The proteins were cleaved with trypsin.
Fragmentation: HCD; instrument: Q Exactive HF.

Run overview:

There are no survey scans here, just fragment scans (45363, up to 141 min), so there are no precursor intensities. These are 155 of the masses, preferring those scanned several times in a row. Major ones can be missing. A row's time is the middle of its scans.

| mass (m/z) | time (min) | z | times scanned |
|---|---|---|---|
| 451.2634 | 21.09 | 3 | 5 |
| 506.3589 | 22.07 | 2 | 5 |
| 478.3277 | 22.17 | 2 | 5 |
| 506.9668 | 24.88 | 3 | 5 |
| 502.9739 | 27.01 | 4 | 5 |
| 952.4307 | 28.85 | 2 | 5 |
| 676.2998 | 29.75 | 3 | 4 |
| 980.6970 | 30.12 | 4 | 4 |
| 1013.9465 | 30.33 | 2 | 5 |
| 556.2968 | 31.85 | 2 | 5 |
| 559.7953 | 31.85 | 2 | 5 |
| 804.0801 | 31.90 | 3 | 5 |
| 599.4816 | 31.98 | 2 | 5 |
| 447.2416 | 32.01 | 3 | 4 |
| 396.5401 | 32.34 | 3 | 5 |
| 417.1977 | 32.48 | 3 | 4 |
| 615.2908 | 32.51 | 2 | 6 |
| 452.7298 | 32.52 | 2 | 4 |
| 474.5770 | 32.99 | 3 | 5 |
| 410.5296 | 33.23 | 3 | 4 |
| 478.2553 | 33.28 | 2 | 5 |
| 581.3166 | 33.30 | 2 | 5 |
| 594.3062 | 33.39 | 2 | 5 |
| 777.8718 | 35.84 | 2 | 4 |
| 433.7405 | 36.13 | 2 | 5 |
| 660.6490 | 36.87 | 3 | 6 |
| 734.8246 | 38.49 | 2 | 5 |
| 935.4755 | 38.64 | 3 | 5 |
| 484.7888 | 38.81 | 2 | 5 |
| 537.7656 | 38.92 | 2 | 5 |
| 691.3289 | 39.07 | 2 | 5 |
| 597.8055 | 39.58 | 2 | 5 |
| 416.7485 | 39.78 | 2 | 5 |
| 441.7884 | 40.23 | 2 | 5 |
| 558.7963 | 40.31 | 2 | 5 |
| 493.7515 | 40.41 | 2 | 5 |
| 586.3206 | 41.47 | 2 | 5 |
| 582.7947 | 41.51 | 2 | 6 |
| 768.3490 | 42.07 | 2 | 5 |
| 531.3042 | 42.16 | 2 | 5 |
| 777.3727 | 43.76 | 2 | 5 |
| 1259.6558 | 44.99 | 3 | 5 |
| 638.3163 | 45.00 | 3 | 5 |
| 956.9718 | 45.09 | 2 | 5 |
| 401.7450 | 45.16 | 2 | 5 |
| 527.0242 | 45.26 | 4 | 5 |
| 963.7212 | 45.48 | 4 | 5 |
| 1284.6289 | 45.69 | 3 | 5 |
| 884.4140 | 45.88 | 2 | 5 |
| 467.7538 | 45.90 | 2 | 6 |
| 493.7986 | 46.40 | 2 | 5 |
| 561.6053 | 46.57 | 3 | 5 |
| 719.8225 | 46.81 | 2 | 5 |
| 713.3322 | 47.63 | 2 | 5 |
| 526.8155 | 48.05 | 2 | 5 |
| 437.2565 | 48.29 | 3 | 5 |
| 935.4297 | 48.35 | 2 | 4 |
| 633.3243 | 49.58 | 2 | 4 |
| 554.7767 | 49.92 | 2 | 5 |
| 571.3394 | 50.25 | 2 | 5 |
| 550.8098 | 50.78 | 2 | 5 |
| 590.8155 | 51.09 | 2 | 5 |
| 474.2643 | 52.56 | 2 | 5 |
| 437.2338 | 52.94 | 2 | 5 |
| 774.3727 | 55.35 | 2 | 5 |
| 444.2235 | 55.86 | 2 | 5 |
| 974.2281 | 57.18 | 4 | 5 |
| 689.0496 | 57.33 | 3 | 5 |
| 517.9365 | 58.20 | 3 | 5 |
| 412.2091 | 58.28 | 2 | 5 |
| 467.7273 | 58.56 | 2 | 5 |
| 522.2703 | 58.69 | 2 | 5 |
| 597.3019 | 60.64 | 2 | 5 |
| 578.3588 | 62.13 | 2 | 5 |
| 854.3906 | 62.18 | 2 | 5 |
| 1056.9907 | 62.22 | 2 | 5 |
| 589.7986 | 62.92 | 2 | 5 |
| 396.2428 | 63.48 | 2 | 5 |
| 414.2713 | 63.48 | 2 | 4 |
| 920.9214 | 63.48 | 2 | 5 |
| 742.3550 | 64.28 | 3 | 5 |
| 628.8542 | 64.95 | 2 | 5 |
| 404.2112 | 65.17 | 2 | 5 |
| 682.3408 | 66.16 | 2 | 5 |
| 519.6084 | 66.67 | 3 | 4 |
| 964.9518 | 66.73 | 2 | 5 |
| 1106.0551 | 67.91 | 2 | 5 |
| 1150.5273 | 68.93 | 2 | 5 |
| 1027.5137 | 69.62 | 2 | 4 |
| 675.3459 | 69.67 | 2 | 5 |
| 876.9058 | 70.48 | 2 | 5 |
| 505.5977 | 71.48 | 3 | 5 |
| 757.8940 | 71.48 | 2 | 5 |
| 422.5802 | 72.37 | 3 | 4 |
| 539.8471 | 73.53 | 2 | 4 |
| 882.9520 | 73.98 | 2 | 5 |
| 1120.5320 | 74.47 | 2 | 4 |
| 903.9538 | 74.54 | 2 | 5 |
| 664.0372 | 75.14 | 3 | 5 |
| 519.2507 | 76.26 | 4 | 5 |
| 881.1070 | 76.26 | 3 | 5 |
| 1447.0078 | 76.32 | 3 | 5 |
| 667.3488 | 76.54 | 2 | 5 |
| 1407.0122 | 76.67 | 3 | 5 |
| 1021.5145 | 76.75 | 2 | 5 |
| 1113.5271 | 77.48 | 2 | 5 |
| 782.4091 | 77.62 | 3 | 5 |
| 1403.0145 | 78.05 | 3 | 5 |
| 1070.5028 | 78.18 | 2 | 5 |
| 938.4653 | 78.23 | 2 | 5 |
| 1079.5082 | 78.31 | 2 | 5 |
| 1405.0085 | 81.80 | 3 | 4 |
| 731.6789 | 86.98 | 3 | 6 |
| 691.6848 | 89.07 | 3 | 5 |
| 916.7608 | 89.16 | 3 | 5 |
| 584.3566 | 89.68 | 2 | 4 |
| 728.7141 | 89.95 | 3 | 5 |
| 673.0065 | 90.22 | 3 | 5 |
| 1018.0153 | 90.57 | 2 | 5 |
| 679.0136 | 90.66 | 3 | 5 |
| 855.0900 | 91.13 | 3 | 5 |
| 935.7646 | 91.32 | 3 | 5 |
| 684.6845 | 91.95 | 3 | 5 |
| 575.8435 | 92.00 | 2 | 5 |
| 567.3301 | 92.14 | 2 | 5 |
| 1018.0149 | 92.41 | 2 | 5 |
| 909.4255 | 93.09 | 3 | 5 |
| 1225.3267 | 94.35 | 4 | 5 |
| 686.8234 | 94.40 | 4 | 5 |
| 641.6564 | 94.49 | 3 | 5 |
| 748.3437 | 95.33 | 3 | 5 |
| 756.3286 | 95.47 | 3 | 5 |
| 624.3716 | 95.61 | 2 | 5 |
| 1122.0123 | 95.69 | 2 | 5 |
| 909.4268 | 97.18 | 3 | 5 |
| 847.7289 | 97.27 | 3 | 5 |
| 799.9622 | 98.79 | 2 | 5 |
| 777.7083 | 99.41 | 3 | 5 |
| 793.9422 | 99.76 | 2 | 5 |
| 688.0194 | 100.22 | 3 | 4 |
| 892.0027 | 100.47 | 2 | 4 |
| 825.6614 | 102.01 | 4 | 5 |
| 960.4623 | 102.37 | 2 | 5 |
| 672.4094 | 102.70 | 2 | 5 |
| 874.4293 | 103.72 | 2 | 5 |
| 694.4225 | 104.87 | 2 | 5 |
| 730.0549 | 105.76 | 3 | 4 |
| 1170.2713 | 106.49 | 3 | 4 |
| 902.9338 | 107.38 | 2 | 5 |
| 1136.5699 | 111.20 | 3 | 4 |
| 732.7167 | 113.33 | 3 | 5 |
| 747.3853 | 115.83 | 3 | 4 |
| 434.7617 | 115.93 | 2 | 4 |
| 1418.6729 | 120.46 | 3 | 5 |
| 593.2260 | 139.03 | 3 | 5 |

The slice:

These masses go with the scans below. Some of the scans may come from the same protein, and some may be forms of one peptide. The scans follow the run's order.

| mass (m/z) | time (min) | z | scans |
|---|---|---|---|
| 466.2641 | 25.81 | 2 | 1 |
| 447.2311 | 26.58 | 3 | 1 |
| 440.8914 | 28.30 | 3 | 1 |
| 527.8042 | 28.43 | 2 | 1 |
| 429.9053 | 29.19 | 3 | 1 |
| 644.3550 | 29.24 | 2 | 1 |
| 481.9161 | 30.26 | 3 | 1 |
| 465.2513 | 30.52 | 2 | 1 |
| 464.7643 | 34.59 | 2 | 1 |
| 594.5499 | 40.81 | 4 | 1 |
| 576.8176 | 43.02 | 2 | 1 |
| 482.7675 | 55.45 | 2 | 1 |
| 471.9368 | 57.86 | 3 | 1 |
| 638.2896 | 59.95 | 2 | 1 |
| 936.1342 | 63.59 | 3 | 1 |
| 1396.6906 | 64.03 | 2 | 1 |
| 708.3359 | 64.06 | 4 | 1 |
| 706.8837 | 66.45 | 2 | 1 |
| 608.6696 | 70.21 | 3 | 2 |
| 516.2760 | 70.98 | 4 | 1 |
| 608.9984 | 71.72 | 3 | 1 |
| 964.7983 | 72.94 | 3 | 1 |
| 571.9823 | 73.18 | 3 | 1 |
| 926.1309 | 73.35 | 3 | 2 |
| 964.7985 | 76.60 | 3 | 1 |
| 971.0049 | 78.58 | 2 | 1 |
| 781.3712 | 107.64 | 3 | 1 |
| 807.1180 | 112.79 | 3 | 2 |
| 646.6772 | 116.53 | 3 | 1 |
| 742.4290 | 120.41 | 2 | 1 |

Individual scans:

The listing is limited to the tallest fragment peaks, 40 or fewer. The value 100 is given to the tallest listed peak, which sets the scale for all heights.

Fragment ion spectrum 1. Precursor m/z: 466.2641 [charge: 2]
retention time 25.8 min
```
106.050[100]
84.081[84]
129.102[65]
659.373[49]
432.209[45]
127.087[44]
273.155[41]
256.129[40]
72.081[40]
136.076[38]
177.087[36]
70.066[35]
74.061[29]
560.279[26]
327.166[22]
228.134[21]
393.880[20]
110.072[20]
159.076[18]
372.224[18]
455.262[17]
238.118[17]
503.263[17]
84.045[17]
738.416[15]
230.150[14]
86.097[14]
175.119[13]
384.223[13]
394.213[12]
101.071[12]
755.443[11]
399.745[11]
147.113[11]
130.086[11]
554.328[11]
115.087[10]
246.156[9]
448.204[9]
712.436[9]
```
Assignment: unidentified

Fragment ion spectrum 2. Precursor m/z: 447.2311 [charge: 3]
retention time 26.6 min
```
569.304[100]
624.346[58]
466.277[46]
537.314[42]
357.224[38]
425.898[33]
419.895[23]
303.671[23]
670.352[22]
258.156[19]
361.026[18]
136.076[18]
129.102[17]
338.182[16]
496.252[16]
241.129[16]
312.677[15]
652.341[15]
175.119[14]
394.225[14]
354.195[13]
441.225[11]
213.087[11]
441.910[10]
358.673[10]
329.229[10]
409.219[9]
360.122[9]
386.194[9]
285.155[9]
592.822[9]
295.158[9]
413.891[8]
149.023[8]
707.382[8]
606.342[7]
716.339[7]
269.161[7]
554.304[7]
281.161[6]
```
Assignment: TRVPDM(+15.99)SAYRK, probability 99%
Matched peaks:
466.277,y3 +YRK
537.314,y4 +A
269.161,y4(2+)
624.346,y5 +S
312.677,y5(2+)
386.194,y6(2+) +M(+15.99)
258.156,b2 +TR
357.224,b3 +V
569.304,b5 +PD
285.155,b5(2+)
716.339,b6 +M(+15.99)
358.673,b6(2+)
129.102,y1-H2O
303.671,y5-H2O(2+)
707.382,y6-CH4SO
354.195,y6-CH4SO(2+)
241.129,b2-NH3
652.341,b6-CH4SO
329.229,a3
425.898,parent-CH4SO(3+)
441.225,parent-H2O(3+)
213.087,internal PD
360.122,internal PDM(+15.99)
136.076,imm. Y

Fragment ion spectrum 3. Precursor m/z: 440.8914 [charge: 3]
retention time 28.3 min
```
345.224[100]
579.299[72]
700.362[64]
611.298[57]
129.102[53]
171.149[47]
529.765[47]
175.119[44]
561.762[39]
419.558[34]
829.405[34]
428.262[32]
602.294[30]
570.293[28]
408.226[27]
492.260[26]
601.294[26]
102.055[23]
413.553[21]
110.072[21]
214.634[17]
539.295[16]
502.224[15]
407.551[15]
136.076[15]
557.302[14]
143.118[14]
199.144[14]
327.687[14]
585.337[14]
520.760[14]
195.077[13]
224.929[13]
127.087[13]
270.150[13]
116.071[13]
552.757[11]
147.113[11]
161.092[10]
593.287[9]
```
Assignment: VVRTEDEM(+15.99)GLR, probability 99%
Matched peaks:
175.119,y1 +R
345.224,y3 +GL
492.260,y4 +M(+15.99)
561.762,y9(2+)
611.298,y10(2+) +V
199.144,b2 +VV
585.337,b5 +RTE
700.362,b6 +D
829.405,b7 +E
428.262,y4-CH4SO
557.302,y5-CH4SO
529.765,y9-CH4SO(2+)
552.757,y9-H2O(2+)
579.299,y10-CH4SO(2+)
602.294,y10-H2O(2+)
171.149,a2
419.558,parent-CH4SO(3+)
502.224,internal RTED
102.055,imm. E

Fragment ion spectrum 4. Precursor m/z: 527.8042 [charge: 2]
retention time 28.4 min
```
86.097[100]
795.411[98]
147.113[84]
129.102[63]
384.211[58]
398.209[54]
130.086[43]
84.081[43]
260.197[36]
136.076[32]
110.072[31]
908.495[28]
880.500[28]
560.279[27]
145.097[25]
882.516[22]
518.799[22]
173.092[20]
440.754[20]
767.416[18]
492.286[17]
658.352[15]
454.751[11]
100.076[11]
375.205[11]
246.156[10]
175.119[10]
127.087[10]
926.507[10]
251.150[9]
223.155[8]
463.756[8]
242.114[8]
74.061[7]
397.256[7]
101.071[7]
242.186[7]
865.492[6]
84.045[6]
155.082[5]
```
Assignment: ATSLREHIK, probability 99%
Matched peaks:
147.113,y1 +K
260.197,y2 +I
397.256,y3 +H
882.516,y7
492.286,y8(2+) +T
173.092,b2 +AT
658.352,b6
795.411,b7 +H
398.209,b7(2+)
908.495,b8 +I
454.751,b8(2+)
129.102,y1-H2O
130.086,y1-NH3
242.186,y2-H2O
865.492,y7-NH3
155.082,b2-H2O
242.114,b3-H2O
145.097,a2
767.416,a7
880.500,a8
518.799,parent-H2O(2+)
223.155,internal HI-CO
251.150,internal HI
74.061,imm. T
84.045,imm. E-H2O
84.081,imm. K-NH3
86.097,imm. L/I
110.072,imm. H

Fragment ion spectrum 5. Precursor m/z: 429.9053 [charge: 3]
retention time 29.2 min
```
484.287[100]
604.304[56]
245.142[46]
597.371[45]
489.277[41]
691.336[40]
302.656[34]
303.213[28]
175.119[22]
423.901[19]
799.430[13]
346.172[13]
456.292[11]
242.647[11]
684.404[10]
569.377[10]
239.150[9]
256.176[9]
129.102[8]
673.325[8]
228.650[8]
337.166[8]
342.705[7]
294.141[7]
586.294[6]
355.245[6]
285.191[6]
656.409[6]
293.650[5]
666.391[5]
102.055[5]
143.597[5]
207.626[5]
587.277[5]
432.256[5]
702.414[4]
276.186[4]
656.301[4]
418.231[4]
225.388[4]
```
Assignment: DLIAERTGEKR, probability 75%; DLIARETGEKR, probability 10%
The peaks leave doubt about the order of one residue pair.
Matched peaks under the best match:
175.119,y1 +R
303.213,y2 +K
432.256,y3 +E
489.277,y4 +G
245.142,y4(2+)
799.430,b7
143.597,y2-NH3(2+)
207.626,y3-H2O(2+)
423.901,parent-H2O(3+)
102.055,imm. E

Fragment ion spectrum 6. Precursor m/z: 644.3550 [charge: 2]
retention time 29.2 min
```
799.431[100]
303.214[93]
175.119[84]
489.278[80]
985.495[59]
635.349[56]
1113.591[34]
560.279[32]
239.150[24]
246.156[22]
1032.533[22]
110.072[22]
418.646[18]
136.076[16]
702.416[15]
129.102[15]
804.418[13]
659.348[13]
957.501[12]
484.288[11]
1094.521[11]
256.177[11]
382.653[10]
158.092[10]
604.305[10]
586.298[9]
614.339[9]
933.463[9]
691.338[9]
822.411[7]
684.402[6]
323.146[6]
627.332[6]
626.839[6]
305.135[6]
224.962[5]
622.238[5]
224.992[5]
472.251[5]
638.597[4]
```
Assignment: DLIAERTGEKR, probability 85%
Matched peaks:
175.119,y1 +R
303.214,y2 +K
489.278,y4 +GE
799.431,b7
985.495,b9 +GE
1113.591,b10 +K
158.092,y1-NH3
472.251,y4-NH3
957.501,a9
635.349,parent-H2O(2+)

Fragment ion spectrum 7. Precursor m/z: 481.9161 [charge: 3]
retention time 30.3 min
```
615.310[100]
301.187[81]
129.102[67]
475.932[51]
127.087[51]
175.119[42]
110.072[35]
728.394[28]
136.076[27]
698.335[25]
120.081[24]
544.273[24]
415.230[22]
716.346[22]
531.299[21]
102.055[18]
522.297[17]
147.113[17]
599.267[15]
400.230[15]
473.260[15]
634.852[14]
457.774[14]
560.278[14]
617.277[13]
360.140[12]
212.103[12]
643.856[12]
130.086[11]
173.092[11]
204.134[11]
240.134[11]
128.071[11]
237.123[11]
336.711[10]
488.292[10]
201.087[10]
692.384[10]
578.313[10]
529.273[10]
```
Assignment: EKTEEVIAENPGK, probability 99%
Matched peaks:
147.113,y1 +K
204.134,y2 +G
301.187,y3 +P
415.230,y4 +N
544.273,y5 +E
615.310,y6 +A
728.394,y7 +I
617.277,b5
716.346,b6 +V
129.102,y1-H2O
130.086,y1-NH3
240.134,b2-H2O
599.267,b5-H2O
698.335,b6-H2O
102.055,a1
173.092,internal AE-CO
201.087,internal AE
212.103,internal NP
360.140,internal TEE

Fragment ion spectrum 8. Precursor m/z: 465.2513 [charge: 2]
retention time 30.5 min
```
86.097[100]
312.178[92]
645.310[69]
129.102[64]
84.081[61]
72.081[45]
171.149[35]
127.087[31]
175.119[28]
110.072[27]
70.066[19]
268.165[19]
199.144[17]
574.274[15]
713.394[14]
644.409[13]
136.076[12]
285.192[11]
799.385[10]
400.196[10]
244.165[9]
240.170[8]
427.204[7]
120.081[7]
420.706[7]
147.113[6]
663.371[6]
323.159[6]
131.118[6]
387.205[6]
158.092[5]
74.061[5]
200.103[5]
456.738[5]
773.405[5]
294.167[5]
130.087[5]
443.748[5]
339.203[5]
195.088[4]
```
Assignment: not identified

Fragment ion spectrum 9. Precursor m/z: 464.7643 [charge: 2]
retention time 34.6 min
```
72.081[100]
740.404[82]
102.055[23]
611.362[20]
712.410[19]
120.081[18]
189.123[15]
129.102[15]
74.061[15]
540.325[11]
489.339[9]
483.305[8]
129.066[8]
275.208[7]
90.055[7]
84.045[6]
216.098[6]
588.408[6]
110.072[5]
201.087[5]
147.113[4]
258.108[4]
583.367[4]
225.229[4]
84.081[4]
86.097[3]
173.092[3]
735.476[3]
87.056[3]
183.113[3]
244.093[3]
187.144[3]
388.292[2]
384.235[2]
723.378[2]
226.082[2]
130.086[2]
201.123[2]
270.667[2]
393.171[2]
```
Assignment: RNLVGAEVA, probability 99%
Matched peaks:
90.055,y1 +A
189.123,y2 +V
384.235,b3 +RNL
483.305,b4 +V
540.325,b5 +G
270.667,b5(2+)
611.362,b6 +A
740.404,b7 +E
723.378,b7-NH3
583.367,a6
712.410,a7
129.066,internal GA
173.092,internal AE-CO
201.087,internal AE
258.108,internal GAE
72.081,imm. V
84.045,imm. E-H2O
86.097,imm. L/I
87.056,imm. N
102.055,imm. E

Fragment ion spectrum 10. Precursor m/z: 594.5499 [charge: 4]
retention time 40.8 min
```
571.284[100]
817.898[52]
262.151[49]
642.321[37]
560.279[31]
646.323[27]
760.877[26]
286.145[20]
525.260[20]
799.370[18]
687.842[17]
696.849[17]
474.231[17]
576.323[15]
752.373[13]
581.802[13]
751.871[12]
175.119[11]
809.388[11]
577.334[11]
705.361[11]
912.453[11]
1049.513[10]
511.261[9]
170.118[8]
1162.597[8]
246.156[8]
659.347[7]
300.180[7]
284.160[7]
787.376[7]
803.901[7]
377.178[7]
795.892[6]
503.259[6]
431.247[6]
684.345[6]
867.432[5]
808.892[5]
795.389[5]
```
Assignment: INRQGDDLHIETQNVAPPDSR, probability 99%
Matched peaks:
175.119,y1 +R
262.151,y2 +S
377.178,y3 +D
474.231,y4 +P
571.284,y5 +P
286.145,y5(2+)
642.321,y6 +A
684.345,b6
799.370,b7 +D
912.453,b8 +L
1049.513,b9 +H
525.260,b9(2+)
1162.597,b10 +I
581.802,b10(2+)
646.323,b11(2+) +E
696.849,b12(2+) +T
760.877,b13(2+) +Q
817.898,b14(2+) +N
867.432,b15(2+) +V
687.842,b12-H2O(2+)
751.871,b13-H2O(2+)
808.892,b14-H2O(2+)
809.388,b14-NH3(2+)
752.373,b13-H2O(2+)+i

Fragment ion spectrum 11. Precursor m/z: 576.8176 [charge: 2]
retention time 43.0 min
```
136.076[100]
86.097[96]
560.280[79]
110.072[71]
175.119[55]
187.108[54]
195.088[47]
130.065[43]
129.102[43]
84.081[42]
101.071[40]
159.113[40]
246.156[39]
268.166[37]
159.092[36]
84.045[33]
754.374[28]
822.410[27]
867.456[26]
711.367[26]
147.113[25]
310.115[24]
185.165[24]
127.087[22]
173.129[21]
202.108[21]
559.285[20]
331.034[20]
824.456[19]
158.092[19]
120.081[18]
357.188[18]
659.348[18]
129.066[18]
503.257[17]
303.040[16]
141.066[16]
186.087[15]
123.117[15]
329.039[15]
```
Assignment: VSVIDAK(+43.01)SYK, probability 40%
Matched peaks:
147.113,y1 +K
754.374,y6
867.456,y7 +I
187.108,b2 +VS
129.102,y1-H2O
268.166,b3-H2O
159.113,a2
84.081,imm. K-NH3
86.097,imm. L/I
136.076,imm. Y

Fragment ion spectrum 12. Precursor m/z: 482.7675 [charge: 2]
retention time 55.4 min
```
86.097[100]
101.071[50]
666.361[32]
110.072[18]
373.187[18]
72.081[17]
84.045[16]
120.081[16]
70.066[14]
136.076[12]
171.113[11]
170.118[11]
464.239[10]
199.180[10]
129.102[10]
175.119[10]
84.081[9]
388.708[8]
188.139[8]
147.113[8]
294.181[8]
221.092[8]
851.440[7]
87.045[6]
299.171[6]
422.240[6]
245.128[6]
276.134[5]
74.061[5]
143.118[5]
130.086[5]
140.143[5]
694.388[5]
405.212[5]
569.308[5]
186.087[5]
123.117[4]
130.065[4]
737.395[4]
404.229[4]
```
Assignment: LGQPFQFK, probability 99%
Matched peaks:
147.113,y1 +K
294.181,y2 +F
422.240,y3 +Q
569.308,y4 +F
666.361,y5 +P
851.440,y7 +GQ
171.113,b2 +LG
299.171,b3 +Q
129.102,y1-H2O
130.086,y1-NH3
404.229,y3-H2O
405.212,y3-NH3
143.118,a2
186.087,internal GQ
245.128,internal PF
276.134,internal FQ
373.187,internal QPF
70.066,imm. P
84.045,imm. Q-NH3
84.081,imm. K-NH3
86.097,imm. L/I
101.071,imm. Q
120.081,imm. F

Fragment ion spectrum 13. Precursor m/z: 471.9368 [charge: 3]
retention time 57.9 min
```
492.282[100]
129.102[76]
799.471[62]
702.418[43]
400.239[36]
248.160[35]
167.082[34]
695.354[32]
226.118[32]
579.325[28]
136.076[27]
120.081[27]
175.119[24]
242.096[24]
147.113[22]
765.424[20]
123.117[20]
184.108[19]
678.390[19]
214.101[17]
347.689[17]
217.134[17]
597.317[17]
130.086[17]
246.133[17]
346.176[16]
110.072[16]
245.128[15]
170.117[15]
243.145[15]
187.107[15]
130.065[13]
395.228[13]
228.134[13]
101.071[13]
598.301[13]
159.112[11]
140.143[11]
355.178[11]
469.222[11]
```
Assignment: QMLNKPPLPFTK, probability 99%
Matched peaks:
147.113,y1 +K
248.160,y2 +T
395.228,y3 +F
492.282,y4 +P
702.418,y6 +PL
799.471,y7 +P
400.239,y7(2+)
129.102,y1-H2O
130.086,y1-NH3
242.096,b2-H2O
355.178,b3-H2O
469.222,b4-H2O
597.317,b5-H2O
598.301,b5-NH3
695.354,b6-NH3
347.689,b6-H2O(2+)
101.071,a1
217.134,internal PF-CO
228.134,internal LN
243.145,internal NK
245.128,internal PF
346.176,internal PFT
120.081,imm. F

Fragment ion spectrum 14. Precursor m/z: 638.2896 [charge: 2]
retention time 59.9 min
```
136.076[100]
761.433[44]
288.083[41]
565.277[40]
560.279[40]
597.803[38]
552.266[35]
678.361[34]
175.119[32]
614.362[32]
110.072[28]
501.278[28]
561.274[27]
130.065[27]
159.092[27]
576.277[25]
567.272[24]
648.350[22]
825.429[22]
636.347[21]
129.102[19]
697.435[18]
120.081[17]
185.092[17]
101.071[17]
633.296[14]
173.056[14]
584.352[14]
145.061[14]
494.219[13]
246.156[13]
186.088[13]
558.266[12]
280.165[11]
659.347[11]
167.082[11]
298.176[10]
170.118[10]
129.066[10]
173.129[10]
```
Assignment: DGDYFISVM(+15.99)GR, probability 99%
Matched peaks:
175.119,y1 +R
565.277,y5
678.361,y6 +I
825.429,y7 +F
552.266,y9(2+) +DY
173.056,b2 +DG
288.083,b3 +D
501.278,y5-CH4SO
614.362,y6-CH4SO
761.433,y7-CH4SO
145.061,a2
120.081,imm. F
136.076,imm. Y

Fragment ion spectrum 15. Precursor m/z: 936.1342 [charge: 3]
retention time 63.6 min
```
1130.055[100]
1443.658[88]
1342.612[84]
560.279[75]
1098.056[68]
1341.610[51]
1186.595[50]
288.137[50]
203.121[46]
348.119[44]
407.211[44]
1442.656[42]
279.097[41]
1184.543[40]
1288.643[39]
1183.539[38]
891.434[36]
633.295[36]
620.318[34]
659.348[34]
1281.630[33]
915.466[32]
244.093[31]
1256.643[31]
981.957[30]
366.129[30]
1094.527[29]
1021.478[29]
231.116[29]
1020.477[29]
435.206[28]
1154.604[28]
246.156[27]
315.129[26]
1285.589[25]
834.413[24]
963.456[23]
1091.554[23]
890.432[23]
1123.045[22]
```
Assignment: no reliable match

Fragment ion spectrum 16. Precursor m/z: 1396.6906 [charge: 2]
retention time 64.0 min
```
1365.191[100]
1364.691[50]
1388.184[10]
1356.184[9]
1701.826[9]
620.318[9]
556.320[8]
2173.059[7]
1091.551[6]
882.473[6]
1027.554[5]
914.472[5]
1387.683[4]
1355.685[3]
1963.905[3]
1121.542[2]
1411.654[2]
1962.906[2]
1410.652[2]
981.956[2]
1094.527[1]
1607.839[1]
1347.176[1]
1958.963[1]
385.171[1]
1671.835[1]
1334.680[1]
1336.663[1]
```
Assignment: VMGFIGGTSDRPAPISDKEVDAIM(+15.99)NR, probability 90%
Matched peaks:
620.318,y5
1091.551,y9
1671.835,y15
914.472,y16(2+) +R
1094.527,y20(2+)
1121.542,b11
1701.826,b17
1958.963,b19 +KE
2173.059,b21 +VD
556.320,y5-CH4SO
1027.554,y9-CH4SO
1607.839,y15-CH4SO
882.473,y16-CH4SO(2+)
1364.691,parent-CH4SO(2+)
1387.683,parent-H2O(2+)
1388.184,parent-NH3(2+)
1365.191,parent-CH4SO(2+)+i

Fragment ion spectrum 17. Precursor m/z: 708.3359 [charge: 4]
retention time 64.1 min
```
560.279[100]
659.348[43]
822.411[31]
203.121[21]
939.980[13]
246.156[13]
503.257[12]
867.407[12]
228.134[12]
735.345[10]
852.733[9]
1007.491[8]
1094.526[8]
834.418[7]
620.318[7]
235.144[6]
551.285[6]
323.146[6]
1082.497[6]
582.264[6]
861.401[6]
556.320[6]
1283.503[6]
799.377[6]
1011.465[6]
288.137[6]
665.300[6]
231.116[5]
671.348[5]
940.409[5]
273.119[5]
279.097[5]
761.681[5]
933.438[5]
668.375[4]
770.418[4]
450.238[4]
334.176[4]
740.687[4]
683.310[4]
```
Assignment: VMGFIGGTSDRPAPISDKEVDAIM(+15.99)NR with a calcium ion in place of two protons (+37.947 Da) (unlocalised), probability 40%
Matched peaks:
620.318,y5
735.345,y6 +D
834.418,y7 +V
933.438,y16(2+)
761.681,y21(3+)
799.377,y22(3+) +I
867.407,y24(3+) +GF
231.116,b2 +VM
288.137,b3 +G
556.320,y5-CH4SO
671.348,y6-CH4SO
770.418,y7-CH4SO
203.121,a2
228.134,internal IGG

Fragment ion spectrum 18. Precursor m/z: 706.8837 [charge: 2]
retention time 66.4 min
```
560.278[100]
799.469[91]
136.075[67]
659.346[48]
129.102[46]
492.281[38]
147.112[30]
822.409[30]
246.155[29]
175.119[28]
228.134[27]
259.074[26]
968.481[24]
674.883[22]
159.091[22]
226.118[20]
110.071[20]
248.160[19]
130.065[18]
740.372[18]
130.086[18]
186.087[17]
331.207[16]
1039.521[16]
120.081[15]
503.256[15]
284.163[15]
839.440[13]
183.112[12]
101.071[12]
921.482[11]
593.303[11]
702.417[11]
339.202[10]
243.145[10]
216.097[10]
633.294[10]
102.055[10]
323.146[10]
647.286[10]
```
Compared with scan 13, the neutral mass is about 1.04 Da lighter. The peaks in common include scan 13's y1, y2, y4, y6 and y7.
Assignment: (-17.03)-QM(+15.99)LNKPPLPFTK, probability 99%
Matched peaks:
147.112,y1 +K
248.160,y2 +T
492.281,y4 +PF
702.417,y6 +PL
799.469,y7 +P
259.074,b2 +(-17.03)-QM(+15.99)
921.482,b8
129.102,y1-H2O
130.086,y1-NH3
674.883,parent-CH4SO(2+)
101.071,imm. Q
120.081,imm. F

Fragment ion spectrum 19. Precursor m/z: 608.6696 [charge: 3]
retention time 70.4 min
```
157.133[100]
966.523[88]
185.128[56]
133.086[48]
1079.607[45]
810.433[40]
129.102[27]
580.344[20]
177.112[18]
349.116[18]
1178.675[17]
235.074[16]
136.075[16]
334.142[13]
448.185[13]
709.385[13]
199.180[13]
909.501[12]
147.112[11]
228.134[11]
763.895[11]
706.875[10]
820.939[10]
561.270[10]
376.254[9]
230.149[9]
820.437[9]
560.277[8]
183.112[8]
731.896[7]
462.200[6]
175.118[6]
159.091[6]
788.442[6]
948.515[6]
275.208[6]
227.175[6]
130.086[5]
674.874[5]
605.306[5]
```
Assignment: ALLNSM(+15.99)VIGVTEGFTKK, probability 99%
Matched peaks:
147.112,y1 +K
275.208,y2 +K
376.254,y3 +T
580.344,y5 +GF
709.385,y6 +E
810.433,y7 +T
909.501,y8 +V
966.523,y9 +G
1079.607,y10 +I
1178.675,y11 +V
706.875,y13(2+) +SM(+15.99)
763.895,y14(2+) +N
820.437,y15(2+) +L
185.128,b2 +AL
129.102,y1-H2O
130.086,y1-NH3
948.515,y9-H2O
674.874,y13-CH4SO(2+)
731.896,y14-CH4SO(2+)
788.442,y15-CH4SO(2+)
157.133,a2
199.180,internal LL-CO
227.175,internal LL
228.134,internal LN
230.149,internal TK
235.074,internal SM(+15.99)
334.142,internal SM(+15.99)V
349.116,internal NSM(+15.99)
448.185,internal NSM(+15.99)V
462.200,internal LNSM(+15.99)
820.939,y15(2+)+i

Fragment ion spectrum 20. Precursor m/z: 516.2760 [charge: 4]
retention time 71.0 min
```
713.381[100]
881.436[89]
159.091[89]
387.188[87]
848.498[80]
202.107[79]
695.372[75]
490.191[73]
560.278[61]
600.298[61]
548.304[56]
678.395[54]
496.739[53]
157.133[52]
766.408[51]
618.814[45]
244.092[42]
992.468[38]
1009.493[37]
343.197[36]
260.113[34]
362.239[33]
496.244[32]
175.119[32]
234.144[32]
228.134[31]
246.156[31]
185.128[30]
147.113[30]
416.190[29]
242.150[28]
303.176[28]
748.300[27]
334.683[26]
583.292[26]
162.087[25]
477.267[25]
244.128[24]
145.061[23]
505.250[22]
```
Assignment: LDKDQLIAGVQDAFADKSK, probability 99%
Matched peaks:
147.113,y1 +K
234.144,y2 +S
362.239,y3 +K
477.267,y4 +D
548.304,y5 +A
695.372,y6 +F
766.408,y7 +A
881.436,y8 +D
1009.493,y9 +Q
505.250,y9(2+)
583.292,y11(2+) +GV
618.814,y12(2+) +A
600.298,b5
713.381,b6 +L
992.468,y9-NH3
496.244,y9-H2O(2+)
496.739,y9-NH3(2+)
157.133,internal IA-CO
185.128,internal IA
228.134,internal VQ
242.150,internal QL
244.092,internal DQ
244.128,internal DK

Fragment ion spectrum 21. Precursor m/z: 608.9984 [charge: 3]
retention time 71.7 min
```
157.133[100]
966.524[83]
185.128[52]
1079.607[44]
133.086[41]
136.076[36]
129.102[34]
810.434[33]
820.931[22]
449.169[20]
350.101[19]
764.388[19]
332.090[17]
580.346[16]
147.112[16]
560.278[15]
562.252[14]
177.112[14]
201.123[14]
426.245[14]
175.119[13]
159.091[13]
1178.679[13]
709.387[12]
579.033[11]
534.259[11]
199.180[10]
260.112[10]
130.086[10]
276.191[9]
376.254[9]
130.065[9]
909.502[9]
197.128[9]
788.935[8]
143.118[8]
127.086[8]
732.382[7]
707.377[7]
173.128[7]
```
Relative to scan 19, this peptide measures about 0.99 Da heavier. Shared peaks include that scan's y3, y5, y6, y7, y8, y9, y10 and y11. Shifted by that mass, divided by the ion's charge: scan 19's y14(2+) to 764.388, y15(2+) to 820.931.
Assignment: ALLN(+0.98)SM(+15.99)VIGVTEGFTKK, probability 90%
Matched peaks:
147.112,y1 +K
376.254,y3 +TK
580.346,y5 +GF
709.387,y6 +E
810.434,y7 +T
909.502,y8 +V
966.524,y9 +G
1079.607,y10 +I
1178.679,y11 +V
764.388,y14(2+) +N(+0.98)SM(+15.99)
820.931,y15(2+) +L
185.128,b2 +AL
129.102,y1-H2O
130.086,y1-NH3
788.935,y15-CH4SO(2+)
157.133,a2
173.128,internal VT-CO
201.123,internal VT
332.090,internal N(+0.98)SM(+15.99)-H2O
350.101,internal N(+0.98)SM(+15.99)
449.169,internal N(+0.98)SM(+15.99)V

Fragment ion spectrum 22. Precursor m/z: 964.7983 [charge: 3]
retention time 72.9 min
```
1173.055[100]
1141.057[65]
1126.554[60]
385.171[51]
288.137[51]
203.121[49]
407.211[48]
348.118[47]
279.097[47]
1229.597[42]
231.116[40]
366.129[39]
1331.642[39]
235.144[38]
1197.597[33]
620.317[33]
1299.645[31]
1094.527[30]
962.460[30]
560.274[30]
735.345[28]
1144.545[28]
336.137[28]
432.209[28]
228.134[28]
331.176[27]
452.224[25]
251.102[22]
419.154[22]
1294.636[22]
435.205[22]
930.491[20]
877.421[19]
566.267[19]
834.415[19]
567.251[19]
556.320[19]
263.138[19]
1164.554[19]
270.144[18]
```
Assignment: VMGFIGGTSDRPAPISDK(+100.02)EVDAIM(+15.99)NR, probability 30%
Matched peaks:
620.317,y5
735.345,y6 +D
834.415,y7 +V
1144.545,y20(2+)
1173.055,y21(2+) +G
1229.597,y22(2+) +I
1331.642,y24(2+) +GF
231.116,b2 +VM
288.137,b3 +G
435.205,b4 +F
556.320,y5-CH4SO
877.421,y15-H2O(2+)
1141.057,y21-CH4SO(2+)
1197.597,y22-CH4SO(2+)
1299.645,y24-CH4SO(2+)
203.121,a2
407.211,a4
228.134,internal IGG
336.137,internal MGF

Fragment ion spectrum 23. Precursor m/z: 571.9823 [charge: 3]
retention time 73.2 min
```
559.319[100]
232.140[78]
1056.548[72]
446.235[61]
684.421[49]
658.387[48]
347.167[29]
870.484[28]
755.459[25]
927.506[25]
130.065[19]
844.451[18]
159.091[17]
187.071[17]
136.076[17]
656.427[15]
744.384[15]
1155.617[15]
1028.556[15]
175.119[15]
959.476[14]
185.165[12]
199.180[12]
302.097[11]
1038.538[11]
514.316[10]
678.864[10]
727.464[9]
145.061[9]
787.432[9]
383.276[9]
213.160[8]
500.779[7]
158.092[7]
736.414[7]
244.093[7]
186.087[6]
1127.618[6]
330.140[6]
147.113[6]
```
Assignment: RLIMGLADGEVLVDGR, probability 99%
Matched peaks:
175.119,y1 +R
232.140,y2 +G
347.167,y3 +D
446.235,y4 +V
559.319,y5 +L
658.387,y6 +V
787.432,y7 +E
844.451,y8 +G
959.476,y9 +D
383.276,b3 +RLI
514.316,b4 +M
684.421,b6 +GL
755.459,b7 +A
870.484,b8 +D
927.506,b9 +G
1056.548,b10 +E
1155.617,b11 +V
158.092,y1-NH3
330.140,y3-NH3
1038.538,b10-H2O
656.427,a6
727.464,a7
1028.556,a10
1127.618,a11
185.165,internal VL-CO
187.071,internal AD
213.160,internal VL
244.093,internal ADG
302.097,internal DGE

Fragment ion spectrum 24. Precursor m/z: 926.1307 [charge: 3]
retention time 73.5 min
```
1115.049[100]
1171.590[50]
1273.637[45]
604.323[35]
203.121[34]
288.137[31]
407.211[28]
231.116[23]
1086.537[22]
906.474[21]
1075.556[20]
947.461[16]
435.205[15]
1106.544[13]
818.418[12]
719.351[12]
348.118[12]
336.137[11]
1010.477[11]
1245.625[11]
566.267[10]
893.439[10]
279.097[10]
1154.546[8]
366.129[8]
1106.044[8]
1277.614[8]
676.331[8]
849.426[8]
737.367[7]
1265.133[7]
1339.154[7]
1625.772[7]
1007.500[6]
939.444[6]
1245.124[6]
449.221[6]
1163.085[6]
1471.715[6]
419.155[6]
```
Relative to scan 16, this peptide measures about 16.00 Da lighter. Shifted by that mass, divided by the ion's charge: scan 16's y5 to 604.323, y9 to 1075.556, y16(2+) to 906.474, y20(2+) to 1086.537.
Assignment: VMGFIGGTSDRPAPISDKEVDAIMNR, probability 99%
Matched peaks:
604.323,y5
719.351,y6 +D
818.418,y7 +V
947.461,y8 +E
1075.556,y9 +K
1277.614,y11 +SD
906.474,y16(2+)
1007.500,y18(2+) +SD
1086.537,y20(2+) +GT
1115.049,y21(2+) +G
1171.590,y22(2+) +I
1245.124,y23(2+) +F
1273.637,y24(2+) +G
849.426,y24(3+)
1339.154,y25(2+) +M
231.116,b2 +VM
288.137,b3 +G
435.205,b4 +F
1106.044,y21-H2O(2+)
1106.544,y21-NH3(2+)
1163.085,y22-NH3(2+)
1265.133,y24-NH3(2+)
203.121,a2
407.211,a4
336.137,internal MGF
449.221,internal MGFI
1245.625,y23(2+)+i

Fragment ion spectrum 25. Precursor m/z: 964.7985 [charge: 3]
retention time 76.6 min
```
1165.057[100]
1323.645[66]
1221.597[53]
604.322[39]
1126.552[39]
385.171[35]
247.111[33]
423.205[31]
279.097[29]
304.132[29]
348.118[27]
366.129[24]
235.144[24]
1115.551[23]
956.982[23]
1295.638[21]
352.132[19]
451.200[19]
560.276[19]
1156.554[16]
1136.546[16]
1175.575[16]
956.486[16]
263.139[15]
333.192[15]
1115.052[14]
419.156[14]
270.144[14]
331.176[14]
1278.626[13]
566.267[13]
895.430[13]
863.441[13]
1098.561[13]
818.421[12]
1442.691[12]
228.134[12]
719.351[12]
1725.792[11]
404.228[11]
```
Assignment: VM(+15.99)GFIGGTSDRPAPISDK(+100.02)EVDAIMNR, probability 40%
Matched peaks:
604.322,y5
719.351,y6 +D
818.421,y7 +V
1175.575,y9 +K(+100.02)E
956.486,y16(2+)
1136.546,y20(2+)
1165.057,y21(2+) +G
1221.597,y22(2+) +I
1323.645,y24(2+) +GF
247.111,b2 +VM(+15.99)
304.132,b3 +G
451.200,b4 +F
1156.554,y21-NH3(2+)
423.205,a4
228.134,internal IGG
352.132,internal M(+15.99)GF
956.982,y16(2+)+i

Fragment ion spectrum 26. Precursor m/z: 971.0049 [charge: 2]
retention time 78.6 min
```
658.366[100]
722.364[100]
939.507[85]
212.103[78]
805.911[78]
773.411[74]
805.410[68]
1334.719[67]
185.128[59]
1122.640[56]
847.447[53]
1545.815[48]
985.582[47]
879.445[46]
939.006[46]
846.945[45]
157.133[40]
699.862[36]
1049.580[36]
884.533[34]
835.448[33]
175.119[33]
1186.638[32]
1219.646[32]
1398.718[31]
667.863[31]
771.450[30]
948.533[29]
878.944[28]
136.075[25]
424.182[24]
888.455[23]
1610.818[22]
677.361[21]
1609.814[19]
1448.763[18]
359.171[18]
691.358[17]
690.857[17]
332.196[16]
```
Assignment: AIFPNPDHTLLPGM(+15.99)FVR, probability 98%
Matched peaks:
175.119,y1 +R
722.364,y6
835.448,y7 +L
948.533,y8 +L
1049.580,y9 +T
1186.638,y10 +H
1398.718,y12 +PD
699.862,y12(2+)
1609.814,y14 +PN
805.410,y14(2+)
878.944,y15(2+) +F
185.128,b2 +AI
332.196,b3 +F
1219.646,b11
658.366,y6-CH4SO
771.450,y7-CH4SO
884.533,y8-CH4SO
985.582,y9-CH4SO
1122.640,y10-CH4SO
1334.719,y12-CH4SO
667.863,y12-CH4SO(2+)
690.857,y12-H2O(2+)
1448.763,y13-CH4SO
1545.815,y14-CH4SO
773.411,y14-CH4SO(2+)
846.945,y15-CH4SO(2+)
157.133,a2
939.006,parent-CH4SO(2+)
359.171,internal FPN
424.182,internal PNPD
677.361,internal PDHTLL
691.358,y12-H2O(2+)+i
805.911,y14(2+)+i
847.447,y15-CH4SO(2+)+i
879.445,y15(2+)+i
939.507,parent-CH4SO(2+)+i
1610.818,y14+i

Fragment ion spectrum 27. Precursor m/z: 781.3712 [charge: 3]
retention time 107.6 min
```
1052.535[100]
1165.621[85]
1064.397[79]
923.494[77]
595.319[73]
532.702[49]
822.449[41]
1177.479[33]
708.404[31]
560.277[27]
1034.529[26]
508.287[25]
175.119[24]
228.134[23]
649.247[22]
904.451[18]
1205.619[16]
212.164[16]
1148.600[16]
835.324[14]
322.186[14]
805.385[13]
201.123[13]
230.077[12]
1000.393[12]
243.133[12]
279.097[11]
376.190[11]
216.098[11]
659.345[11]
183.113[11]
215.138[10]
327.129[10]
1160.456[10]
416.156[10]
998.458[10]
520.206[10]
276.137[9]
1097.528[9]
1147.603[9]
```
Assignment: none found

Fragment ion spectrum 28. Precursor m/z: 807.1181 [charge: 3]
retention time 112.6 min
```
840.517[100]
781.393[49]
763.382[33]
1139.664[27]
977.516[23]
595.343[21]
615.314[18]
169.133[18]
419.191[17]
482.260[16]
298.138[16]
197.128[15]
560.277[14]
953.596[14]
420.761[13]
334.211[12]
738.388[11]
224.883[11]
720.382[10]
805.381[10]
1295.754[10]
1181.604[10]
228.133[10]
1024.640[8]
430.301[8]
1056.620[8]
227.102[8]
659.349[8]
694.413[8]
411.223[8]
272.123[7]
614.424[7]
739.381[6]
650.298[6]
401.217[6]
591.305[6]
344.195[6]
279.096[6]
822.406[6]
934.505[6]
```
Assignment: AHNK(+43.01)TSVPVFGVDALPEALALVK, probability 35%
Matched peaks:
430.301,y4
614.424,y6 +AL
840.517,y8 +PE
420.761,y8(2+)
953.596,y9 +L
1024.640,y10 +A
1139.664,y11 +D
1295.754,y13 +GV
781.393,b7
977.516,b9 +PV
1181.604,b11 +FG
591.305,b11(2+)
763.382,b7-H2O
169.133,internal VP-CO
197.128,internal VP
227.102,internal PE
272.123,internal GVD
298.138,internal PEA
344.195,internal PVF
401.217,internal PVFG
411.223,internal ALPE
419.191,internal FGVD
482.260,internal PEALA
595.343,internal PEALAL
615.314,internal PVFGVD

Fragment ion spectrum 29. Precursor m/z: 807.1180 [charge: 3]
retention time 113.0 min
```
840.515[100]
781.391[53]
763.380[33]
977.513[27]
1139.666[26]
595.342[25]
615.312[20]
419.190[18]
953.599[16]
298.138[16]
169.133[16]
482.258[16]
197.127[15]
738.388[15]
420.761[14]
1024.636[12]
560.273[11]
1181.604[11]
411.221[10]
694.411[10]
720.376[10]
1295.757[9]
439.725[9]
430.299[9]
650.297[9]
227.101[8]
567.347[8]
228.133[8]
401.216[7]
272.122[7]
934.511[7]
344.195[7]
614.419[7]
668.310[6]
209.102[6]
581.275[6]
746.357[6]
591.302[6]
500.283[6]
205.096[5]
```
Assignment: AHNK(+43.01)TSVPVFGVDALPEALALVK, probability 90%
Matched peaks:
430.299,y4
614.419,y6 +AL
840.515,y8 +PE
420.761,y8(2+)
953.599,y9 +L
1024.636,y10 +A
1139.666,y11 +D
1295.757,y13 +GV
209.102,b2 +AH
781.391,b7
439.725,b8(2+) +P
977.513,b9 +V
1181.604,b11 +FG
591.302,b11(2+)
763.380,b7-H2O
169.133,internal VP-CO
197.127,internal VP
205.096,internal FG
227.101,internal PE
272.122,internal GVD
298.138,internal PEA
344.195,internal PVF
401.216,internal PVFG
411.221,internal ALPE
419.190,internal FGVD
482.258,internal PEALA
500.283,internal PVFGV
595.342,internal PEALAL
615.312,internal PVFGVD

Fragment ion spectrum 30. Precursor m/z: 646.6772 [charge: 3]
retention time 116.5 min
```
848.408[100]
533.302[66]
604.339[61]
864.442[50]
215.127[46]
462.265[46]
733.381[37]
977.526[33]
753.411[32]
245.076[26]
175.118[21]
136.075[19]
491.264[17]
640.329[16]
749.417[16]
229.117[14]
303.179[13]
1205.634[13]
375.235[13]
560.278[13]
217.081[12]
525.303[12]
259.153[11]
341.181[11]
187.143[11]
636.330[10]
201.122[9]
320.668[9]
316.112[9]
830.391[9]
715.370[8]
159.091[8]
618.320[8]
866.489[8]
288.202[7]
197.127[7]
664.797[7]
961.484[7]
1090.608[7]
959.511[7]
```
Assignment: (-17.03)-QLPDKAIDLIDEAASSIR, probability 99%
Matched peaks:
175.118,y1 +R
288.202,y2 +I
375.235,y3 +S
462.265,y4 +S
533.302,y5 +A
604.339,y6 +A
733.381,y7 +E
848.408,y8 +D
961.484,y9 +I
636.330,b6
749.417,b7 +I
864.442,b8 +D
977.526,b9 +L
1090.608,b10 +I
1205.634,b11 +D
715.370,y7-H2O
830.391,y8-H2O
618.320,b6-H2O
959.511,b9-H2O
197.127,a2
201.122,internal SI
217.081,internal DE-CO
229.117,internal ID
245.076,internal DE
316.112,internal DEA
341.181,internal PDK
525.303,internal PDKAI
640.329,internal PDKAID

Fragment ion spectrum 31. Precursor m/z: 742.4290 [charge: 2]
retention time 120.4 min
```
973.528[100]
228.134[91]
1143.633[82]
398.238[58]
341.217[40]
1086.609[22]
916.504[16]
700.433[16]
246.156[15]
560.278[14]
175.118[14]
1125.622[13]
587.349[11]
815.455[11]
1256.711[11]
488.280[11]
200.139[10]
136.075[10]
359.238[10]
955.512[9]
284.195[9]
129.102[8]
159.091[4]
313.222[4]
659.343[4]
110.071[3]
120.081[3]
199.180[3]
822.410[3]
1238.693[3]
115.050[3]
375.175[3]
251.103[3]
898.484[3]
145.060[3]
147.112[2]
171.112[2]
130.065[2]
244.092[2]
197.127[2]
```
Assignment: (+43.01)-AILGLGTDIVEIAR, probability 90%
Matched peaks:
175.118,y1 +R
246.156,y2 +A
359.238,y3 +I
488.280,y4 +E
587.349,y5 +V
700.433,y6 +I
815.455,y7 +D
916.504,y8 +T
973.528,y9 +G
1086.609,y10 +L
1143.633,y11 +G
1256.711,y12 +L
115.050,b1 +(+43.01)-A
228.134,b2 +I
341.217,b3 +L
398.238,b4 +G
1238.693,b12
955.512,y9-H2O
200.139,a2
313.222,a3
171.112,internal LG
284.195,internal ILG

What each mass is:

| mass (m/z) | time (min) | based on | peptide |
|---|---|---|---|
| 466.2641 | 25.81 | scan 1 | unlabelled |
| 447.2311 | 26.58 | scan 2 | TRVPDM(+15.99)SAYRK |
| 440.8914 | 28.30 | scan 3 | VVRTEDEM(+15.99)GLR |
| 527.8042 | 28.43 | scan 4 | ATSLREHIK |
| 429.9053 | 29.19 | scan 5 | DLIAERTGEKR (uncertain) |
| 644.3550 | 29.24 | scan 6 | DLIAERTGEKR |
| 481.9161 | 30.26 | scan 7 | EKTEEVIAENPGK |
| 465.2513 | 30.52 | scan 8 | unlabelled |
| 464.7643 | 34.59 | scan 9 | RNLVGAEVA |
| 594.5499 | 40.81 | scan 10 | INRQGDDLHIETQNVAPPDSR |
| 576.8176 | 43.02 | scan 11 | VSVIDAK(+43.01)SYK (only a guess) |
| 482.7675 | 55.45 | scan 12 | LGQPFQFK |
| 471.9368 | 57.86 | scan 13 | QMLNKPPLPFTK |
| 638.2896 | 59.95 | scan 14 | DGDYFISVM(+15.99)GR |
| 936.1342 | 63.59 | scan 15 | unlabelled |
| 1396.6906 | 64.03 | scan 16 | VMGFIGGTSDRPAPISDKEVDAIM(+15.99)NR |
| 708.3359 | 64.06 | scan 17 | VMGFIGGTSDRPAPISDKEVDAIM(+15.99)NR plus a calcium ion in place of two protons (+37.947 Da), site not determined (only a guess) |
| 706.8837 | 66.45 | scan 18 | (-17.03)-QM(+15.99)LNKPPLPFTK |
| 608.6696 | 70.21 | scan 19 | ALLNSM(+15.99)VIGVTEGFTKK |
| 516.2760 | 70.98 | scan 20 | LDKDQLIAGVQDAFADKSK |
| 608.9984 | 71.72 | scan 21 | ALLN(+0.98)SM(+15.99)VIGVTEGFTKK |
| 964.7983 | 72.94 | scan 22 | VMGFIGGTSDRPAPISDK(+100.02)EVDAIM(+15.99)NR (only a guess) |
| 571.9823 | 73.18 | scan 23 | RLIMGLADGEVLVDGR |
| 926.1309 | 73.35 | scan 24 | VMGFIGGTSDRPAPISDKEVDAIMNR |
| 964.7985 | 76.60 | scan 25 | VM(+15.99)GFIGGTSDRPAPISDK(+100.02)EVDAIMNR (only a guess) |
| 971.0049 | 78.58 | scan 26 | AIFPNPDHTLLPGM(+15.99)FVR |
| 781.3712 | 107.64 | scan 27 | unlabelled |
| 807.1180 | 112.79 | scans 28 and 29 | AHNK(+43.01)TSVPVFGVDALPEALALVK |
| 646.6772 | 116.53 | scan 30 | (-17.03)-QLPDKAIDLIDEAASSIR |
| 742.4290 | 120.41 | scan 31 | (+43.01)-AILGLGTDIVEIAR |